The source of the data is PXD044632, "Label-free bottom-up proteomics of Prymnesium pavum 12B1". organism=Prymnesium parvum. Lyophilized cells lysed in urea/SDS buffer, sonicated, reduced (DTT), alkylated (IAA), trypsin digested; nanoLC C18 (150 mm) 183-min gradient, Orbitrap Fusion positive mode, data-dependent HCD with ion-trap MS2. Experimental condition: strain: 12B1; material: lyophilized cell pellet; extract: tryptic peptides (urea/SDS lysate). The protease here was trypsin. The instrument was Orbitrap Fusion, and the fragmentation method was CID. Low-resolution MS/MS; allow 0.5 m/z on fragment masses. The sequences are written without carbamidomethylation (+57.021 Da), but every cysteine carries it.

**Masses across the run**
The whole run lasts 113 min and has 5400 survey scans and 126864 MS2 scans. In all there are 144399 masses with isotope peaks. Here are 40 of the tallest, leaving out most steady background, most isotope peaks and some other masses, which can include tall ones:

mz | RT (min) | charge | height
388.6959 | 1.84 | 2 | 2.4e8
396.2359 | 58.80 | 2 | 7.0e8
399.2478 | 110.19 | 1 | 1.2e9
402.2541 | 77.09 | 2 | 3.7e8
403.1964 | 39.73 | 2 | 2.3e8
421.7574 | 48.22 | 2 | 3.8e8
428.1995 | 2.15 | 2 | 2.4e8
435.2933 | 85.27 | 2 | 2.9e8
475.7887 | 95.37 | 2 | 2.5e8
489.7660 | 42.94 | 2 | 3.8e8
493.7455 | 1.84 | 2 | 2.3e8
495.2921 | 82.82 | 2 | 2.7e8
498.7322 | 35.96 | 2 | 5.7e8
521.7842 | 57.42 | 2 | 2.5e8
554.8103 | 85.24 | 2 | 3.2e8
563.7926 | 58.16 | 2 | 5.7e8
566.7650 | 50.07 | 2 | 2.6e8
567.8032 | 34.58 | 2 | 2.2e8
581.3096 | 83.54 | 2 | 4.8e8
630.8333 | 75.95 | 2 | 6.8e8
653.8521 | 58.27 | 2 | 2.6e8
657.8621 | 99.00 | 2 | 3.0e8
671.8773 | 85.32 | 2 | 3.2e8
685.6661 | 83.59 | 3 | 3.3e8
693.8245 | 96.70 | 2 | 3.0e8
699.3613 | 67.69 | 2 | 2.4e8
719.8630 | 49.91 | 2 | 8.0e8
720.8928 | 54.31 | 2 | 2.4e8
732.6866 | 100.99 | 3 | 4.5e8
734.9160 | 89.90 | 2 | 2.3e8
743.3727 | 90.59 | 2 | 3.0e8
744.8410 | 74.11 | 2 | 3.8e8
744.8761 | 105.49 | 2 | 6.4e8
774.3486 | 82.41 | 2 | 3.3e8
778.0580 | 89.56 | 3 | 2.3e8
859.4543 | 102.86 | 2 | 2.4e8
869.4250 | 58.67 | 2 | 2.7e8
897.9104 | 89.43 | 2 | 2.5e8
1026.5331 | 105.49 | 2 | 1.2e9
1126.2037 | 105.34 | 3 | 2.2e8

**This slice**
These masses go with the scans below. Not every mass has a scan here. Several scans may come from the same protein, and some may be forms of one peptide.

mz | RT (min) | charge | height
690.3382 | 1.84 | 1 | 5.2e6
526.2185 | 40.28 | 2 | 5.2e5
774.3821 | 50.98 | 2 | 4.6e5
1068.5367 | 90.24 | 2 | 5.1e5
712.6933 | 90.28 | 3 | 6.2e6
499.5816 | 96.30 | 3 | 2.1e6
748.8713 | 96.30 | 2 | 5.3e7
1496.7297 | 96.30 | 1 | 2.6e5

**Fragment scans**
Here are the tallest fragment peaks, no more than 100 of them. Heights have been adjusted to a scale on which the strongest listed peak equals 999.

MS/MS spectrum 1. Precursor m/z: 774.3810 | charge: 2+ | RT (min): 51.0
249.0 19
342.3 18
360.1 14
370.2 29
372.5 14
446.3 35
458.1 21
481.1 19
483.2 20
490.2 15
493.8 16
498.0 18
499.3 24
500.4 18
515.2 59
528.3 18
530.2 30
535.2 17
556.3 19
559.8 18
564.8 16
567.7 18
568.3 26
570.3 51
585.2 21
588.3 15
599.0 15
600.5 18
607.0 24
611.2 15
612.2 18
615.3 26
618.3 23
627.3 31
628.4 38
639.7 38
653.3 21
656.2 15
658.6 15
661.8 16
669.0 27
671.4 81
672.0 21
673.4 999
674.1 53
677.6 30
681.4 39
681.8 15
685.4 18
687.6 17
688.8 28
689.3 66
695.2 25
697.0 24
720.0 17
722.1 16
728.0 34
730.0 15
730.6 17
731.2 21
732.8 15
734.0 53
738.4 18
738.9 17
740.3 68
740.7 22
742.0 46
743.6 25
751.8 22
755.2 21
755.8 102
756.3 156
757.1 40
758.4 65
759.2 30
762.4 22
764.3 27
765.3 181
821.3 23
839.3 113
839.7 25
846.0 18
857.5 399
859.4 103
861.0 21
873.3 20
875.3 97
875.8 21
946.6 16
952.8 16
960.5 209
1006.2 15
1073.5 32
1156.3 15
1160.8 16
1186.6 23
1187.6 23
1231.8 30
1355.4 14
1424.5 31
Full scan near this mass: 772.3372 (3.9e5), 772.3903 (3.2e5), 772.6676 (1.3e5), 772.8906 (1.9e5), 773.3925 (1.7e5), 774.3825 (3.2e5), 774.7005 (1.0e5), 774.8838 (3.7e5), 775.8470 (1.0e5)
Identified fragments: 370.2 = b5-H2O, 570.3 = b7-H2O, 671.4 = b8-H2O, 673.4 = y6, 689.3 = b8, 758.4 = b9-H2O, 765.3 = parent-H2O++, 857.5 = b10-H2O, 859.4 = y8, 875.3 = b10, 960.5 = y9, 1187.6 = b13
Possible sequences:
  ASSAASLTSVPTNDAR - firm
Source protein: CBS domain-containing protein (AB1Y20_006638, A0AB34IXX4)

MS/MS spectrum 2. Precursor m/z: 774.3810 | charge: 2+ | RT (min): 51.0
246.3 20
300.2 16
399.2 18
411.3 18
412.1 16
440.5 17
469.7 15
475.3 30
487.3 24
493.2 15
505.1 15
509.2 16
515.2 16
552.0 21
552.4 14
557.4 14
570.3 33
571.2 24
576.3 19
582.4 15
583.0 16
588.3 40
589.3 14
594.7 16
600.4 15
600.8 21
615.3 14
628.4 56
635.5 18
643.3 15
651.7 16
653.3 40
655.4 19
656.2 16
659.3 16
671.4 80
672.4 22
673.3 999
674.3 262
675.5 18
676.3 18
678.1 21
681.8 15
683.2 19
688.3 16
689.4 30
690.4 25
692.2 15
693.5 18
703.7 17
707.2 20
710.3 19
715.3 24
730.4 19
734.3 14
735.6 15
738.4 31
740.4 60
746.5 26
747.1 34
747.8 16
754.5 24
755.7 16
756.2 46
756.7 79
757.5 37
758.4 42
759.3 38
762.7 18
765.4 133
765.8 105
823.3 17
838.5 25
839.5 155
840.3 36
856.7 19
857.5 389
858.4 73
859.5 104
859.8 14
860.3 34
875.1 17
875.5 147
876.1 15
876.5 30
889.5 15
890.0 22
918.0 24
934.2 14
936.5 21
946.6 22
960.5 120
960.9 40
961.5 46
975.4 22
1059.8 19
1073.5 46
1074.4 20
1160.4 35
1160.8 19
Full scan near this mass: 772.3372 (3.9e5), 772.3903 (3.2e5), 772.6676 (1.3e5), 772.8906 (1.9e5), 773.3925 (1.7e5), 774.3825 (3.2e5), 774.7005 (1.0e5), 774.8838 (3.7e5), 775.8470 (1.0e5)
Same precursor as scan 1 and at about the same time. Recurring here: scan 1's b8, b10, y6, y8 and y9.
Identified fragments: 570.3 = b7-H2O, 588.3 = b7, 589.3 = b7 isotope, 671.4 = b8-H2O, 672.4 = b8-H2O isotope, 673.3 = y6, 674.3 = y6 isotope, 689.4 = b8, 754.5 = y7-H2O, 758.4 = b9-H2O, 765.4 = parent-H2O++, 857.5 = b10-H2O, 858.4 = b10-H2O isotope, 859.5 = y8, 875.5 = b10, 960.5 = y9
Possible sequences:
  ASSAASLTSVPTNDAR - firm
Source protein: CBS domain-containing protein (AB1Y20_006638, A0AB34IXX4)

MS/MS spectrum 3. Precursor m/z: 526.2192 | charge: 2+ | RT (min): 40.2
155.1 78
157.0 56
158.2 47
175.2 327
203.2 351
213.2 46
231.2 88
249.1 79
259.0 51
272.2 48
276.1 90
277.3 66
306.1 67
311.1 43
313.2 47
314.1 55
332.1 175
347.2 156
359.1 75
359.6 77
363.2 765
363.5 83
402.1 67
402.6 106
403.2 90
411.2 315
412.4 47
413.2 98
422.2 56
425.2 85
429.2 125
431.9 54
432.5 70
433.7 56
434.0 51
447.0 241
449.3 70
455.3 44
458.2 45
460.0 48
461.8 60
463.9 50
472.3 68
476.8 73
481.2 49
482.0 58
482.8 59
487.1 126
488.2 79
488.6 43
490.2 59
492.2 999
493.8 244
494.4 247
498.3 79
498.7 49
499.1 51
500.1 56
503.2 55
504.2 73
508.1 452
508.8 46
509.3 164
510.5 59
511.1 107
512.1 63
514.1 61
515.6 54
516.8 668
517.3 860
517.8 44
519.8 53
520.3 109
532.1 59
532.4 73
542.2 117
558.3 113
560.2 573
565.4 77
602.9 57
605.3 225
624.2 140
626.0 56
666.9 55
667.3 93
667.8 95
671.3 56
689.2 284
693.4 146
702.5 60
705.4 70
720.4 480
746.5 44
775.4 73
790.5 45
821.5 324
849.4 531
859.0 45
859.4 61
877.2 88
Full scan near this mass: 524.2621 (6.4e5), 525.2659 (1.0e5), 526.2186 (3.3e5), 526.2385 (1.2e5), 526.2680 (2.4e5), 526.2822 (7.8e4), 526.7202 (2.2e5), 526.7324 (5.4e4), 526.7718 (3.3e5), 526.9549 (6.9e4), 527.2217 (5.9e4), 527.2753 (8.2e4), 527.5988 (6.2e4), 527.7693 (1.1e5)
Identified fragments: 175.2 = y1, 203.2 = b2, 306.1 = y2, 314.1 = b3-H2O, 332.1 = b3, 363.2 = y3, 425.2 = y7++, 447.0 = b4, 492.2 = y4, 517.3 = parent-H2O++, 542.2 = b5-H2O, 560.2 = b5, 605.3 = y5, 671.3 = b6-H2O, 689.2 = b6, 720.4 = y6, 849.4 = y7, 859.4 = b8-H2O
Possible sequences:
  SDEDIEGMR - firm
Source protein: Methionine aminopeptidase (AB1Y20_007745, A0AB34IYU9)

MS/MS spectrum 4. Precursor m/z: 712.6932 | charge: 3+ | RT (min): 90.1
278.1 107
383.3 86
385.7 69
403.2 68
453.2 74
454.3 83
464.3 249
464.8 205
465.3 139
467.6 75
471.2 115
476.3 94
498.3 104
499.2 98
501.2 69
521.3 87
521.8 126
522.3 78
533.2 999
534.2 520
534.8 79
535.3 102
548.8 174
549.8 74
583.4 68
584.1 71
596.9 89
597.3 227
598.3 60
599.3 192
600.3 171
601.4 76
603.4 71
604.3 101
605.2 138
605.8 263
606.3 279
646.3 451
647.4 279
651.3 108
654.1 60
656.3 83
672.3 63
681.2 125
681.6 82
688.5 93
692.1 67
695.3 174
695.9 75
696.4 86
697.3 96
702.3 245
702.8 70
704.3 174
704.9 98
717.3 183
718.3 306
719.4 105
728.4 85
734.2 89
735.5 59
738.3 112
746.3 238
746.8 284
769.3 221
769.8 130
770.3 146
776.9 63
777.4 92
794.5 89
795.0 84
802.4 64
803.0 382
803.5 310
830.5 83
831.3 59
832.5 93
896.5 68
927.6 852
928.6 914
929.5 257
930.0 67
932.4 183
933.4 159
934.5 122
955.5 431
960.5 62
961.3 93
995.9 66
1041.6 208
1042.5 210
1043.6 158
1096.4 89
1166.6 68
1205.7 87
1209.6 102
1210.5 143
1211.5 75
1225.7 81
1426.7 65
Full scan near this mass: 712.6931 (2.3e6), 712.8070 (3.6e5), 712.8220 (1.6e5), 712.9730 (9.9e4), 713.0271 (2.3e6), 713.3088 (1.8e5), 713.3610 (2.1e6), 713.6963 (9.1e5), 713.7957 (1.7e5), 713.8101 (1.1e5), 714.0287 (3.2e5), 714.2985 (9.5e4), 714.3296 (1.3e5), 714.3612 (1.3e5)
Identified fragments: 403.2 = b3, 464.3 = y9++, 476.3 = y4, 521.3 = y10++, 533.2 = y5, 599.3 = b5, 605.2 = b10++, 646.3 = y6, 695.3 = b6-NH3, 717.3 = y7, 769.3 = b7 or y14++, 802.4 = b14++, 830.5 = y8, 927.6 = y9, 932.4 = b8, 1041.6 = y10, 1209.6 = b10
Possible sequences:
  KCNPVIGYYNPLALGEEAK - firm
Source protein: Chlorophyll a-b binding protein, chloroplastic (AB1Y20_000216, A0AB34K7V6)

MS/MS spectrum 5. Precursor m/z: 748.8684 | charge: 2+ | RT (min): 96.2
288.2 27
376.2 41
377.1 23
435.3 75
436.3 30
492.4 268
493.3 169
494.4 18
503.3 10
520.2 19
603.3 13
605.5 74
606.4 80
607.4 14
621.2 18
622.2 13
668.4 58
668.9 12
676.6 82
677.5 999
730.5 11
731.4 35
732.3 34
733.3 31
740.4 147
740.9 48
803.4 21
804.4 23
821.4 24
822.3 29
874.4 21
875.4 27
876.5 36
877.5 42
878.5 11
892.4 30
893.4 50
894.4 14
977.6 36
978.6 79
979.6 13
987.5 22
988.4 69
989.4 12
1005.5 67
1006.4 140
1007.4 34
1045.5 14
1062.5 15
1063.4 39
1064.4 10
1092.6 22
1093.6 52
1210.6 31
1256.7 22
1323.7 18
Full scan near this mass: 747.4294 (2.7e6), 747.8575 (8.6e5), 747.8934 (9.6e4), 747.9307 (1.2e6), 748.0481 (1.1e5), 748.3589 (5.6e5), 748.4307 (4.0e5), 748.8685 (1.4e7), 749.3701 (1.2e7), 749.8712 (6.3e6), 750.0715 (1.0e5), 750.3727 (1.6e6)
Identified fragments: 288.2 = y2, 435.3 = y3, 436.3 = y3 isotope, 492.4 = y4, 520.2 = b5, 603.3 = b6-H2O, 605.5 = y5, 621.2 = b6, 676.6 = y6 or y12++, 803.4 = b8-H2O, 821.4 = b8, 874.4 = b9-H2O, 876.5 = y8, 892.4 = b9, 977.6 = y9, 987.5 = b10-H2O, 988.4 = b10-NH3, 989.4 = b10-NH3 isotope, 1005.5 = b10, 1062.5 = b11, 1092.6 = y10
Possible sequences:
  GSPYDTEAAIGFLR - firm
Source protein: Chlorophyll a-b binding protein, chloroplastic (AB1Y20_000216, A0AB34K7V6)

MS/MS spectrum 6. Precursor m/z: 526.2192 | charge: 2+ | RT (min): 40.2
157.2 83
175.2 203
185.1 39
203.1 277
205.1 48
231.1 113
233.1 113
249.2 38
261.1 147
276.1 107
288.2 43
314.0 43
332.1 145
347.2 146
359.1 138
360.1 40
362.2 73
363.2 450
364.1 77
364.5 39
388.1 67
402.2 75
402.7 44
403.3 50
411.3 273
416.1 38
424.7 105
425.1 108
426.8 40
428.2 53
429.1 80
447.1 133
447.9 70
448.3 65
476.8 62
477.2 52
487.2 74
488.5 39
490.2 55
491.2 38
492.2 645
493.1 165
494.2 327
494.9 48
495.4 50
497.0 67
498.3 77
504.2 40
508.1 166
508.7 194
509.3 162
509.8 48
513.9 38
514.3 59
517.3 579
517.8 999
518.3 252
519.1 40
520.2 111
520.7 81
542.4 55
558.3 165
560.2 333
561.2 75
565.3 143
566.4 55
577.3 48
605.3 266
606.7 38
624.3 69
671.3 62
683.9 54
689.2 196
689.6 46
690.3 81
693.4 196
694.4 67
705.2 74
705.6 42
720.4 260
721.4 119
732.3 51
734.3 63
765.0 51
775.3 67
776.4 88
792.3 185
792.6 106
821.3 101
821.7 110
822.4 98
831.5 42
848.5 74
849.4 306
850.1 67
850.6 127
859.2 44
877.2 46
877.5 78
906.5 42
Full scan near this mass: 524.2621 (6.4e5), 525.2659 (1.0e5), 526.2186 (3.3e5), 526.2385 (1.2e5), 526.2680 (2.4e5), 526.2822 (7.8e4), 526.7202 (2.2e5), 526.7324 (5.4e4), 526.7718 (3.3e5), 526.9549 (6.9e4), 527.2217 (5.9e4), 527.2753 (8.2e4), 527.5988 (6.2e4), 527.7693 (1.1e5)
The same precursor as scan 3 and at about the same time. The peaks in common include that scan's b4, b5, b6, y3, y4, y5, y6 and y7.
Identified fragments: 157.2 = y1-H2O, 175.2 = y1 or a2, 185.1 = b2-H2O, 203.1 = b2, 288.2 = y2-H2O, 314.0 = b3-H2O, 332.1 = b3, 363.2 = y3, 364.1 = y3 isotope, 429.1 = b4-H2O, 447.1 = b4, 492.2 = y4, 493.1 = y4 isotope, 517.3 = parent-H2O++, 560.2 = b5, 561.2 = b5 isotope, 605.3 = y5, 671.3 = b6-H2O, 689.2 = b6, 720.4 = y6, 721.4 = y6 isotope, 831.5 = y7-H2O, 849.4 = y7, 877.5 = b8
Possible sequences:
  SDEDIEGMR - firm
Source protein: Methionine aminopeptidase (AB1Y20_007745, A0AB34IYU9)

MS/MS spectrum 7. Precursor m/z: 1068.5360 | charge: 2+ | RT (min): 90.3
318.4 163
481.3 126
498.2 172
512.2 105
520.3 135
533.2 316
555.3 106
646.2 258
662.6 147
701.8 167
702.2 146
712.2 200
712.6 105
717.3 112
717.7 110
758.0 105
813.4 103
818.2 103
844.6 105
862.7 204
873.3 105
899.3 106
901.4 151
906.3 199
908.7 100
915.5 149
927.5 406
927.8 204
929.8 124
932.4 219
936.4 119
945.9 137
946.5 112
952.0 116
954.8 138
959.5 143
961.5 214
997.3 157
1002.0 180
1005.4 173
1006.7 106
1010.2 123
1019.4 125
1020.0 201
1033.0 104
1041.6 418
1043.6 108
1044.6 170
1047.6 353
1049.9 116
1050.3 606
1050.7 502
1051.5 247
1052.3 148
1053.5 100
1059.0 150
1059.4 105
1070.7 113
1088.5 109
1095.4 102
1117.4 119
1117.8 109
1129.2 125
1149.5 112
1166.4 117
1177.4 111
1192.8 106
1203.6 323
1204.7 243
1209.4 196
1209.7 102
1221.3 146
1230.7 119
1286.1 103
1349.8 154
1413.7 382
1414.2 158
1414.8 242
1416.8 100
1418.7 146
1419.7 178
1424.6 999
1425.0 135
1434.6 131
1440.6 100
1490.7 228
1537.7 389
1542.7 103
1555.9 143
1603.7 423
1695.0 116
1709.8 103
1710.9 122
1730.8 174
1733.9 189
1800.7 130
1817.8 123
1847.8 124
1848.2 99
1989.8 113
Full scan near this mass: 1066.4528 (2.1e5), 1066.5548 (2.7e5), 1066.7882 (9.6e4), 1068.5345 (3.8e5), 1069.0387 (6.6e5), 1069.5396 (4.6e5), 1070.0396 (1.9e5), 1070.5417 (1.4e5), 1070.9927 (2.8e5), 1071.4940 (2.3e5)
Same neutral mass as scan 4, in a different charge state and at about the same time. The peaks in common include that scan's b8, b10, y5, y6, y7, y9 and y10.
Identified fragments: 533.2 = y5, 646.2 = y6, 712.2 = b6, 717.3 = y7, 813.4 = y8-NH3, 927.5 = y9, 932.4 = b8, 1041.6 = y10, 1059.4 = parent-H2O++, 1095.4 = b9, 1209.4 = b10, 1419.7 = b12, 1424.6 = y13, 1490.7 = b13, 1537.7 = y14, 1603.7 = b14, 1733.9 = y16, 1847.8 = y17, 1989.8 = b18
Possible sequences:
  KCNPVIGYYNPLALGEEAK - firm
Source protein: Chlorophyll a-b binding protein, chloroplastic (AB1Y20_000216, A0AB34K7V6)

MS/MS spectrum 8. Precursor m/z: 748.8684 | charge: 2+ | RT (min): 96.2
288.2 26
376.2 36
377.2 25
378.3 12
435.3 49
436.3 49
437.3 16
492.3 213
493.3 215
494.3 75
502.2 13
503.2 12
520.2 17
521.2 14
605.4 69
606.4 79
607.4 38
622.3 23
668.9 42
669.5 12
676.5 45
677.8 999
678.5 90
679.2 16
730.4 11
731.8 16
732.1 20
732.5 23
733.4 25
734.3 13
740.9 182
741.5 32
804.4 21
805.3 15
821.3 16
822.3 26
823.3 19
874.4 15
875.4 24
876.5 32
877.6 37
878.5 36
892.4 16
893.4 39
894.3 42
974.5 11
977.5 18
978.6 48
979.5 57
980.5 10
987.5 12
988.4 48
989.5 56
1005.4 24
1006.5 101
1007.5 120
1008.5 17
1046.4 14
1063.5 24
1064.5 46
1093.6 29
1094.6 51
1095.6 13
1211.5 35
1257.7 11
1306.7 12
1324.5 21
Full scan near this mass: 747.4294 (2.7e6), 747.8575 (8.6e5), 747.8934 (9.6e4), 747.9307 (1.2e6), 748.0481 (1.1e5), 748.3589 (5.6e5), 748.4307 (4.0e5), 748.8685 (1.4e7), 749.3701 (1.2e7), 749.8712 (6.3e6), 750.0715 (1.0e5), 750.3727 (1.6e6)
Same precursor as scan 5 and at about the same time. The peaks in common include scan 5's b10, y2, y3, y4, y5 and y8.
Identified fragments: 288.2 = y2, 435.3 = y3, 492.3 = y4, 605.4 = y5, 676.5 = y6, 732.5 = b7-H2O, 876.5 = y8, 1005.4 = b10
Possible sequences:
  GSPYDTEAAIGFLR - good
Source protein: Chlorophyll a-b binding protein, chloroplastic (AB1Y20_000216, A0AB34K7V6)

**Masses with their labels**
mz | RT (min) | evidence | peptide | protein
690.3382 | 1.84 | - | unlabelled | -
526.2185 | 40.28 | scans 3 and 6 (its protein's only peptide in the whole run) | SDEDIEGMR | Methionine aminopeptidase (A0AB34IYU9) (rests on one peptide)
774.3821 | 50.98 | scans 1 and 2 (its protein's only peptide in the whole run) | ASSAASLTSVPTNDAR | CBS domain-containing protein (A0AB34IXX4) (rests on one peptide)
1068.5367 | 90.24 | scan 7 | KCNPVIGYYNPLALGEEAK | Chlorophyll a-b binding protein, chloroplastic (A0AB34K7V6)
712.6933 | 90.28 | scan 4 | KCNPVIGYYNPLALGEEAK | Chlorophyll a-b binding protein, chloroplastic (A0AB34K7V6)
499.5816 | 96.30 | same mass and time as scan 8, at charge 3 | GSPYDTEAAIGFLR | Chlorophyll a-b binding protein, chloroplastic (A0AB34K7V6)
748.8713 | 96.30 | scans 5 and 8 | GSPYDTEAAIGFLR | Chlorophyll a-b binding protein, chloroplastic (A0AB34K7V6)
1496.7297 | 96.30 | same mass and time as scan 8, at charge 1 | GSPYDTEAAIGFLR | Chlorophyll a-b binding protein, chloroplastic (A0AB34K7V6)

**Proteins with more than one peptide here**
- Scans 4, 5, 7 and 8: 2 peptides of Chlorophyll a-b binding protein, chloroplastic (AB1Y20_000216, A0AB34K7V6). These scans cover residues 42-74 of its 268 residues.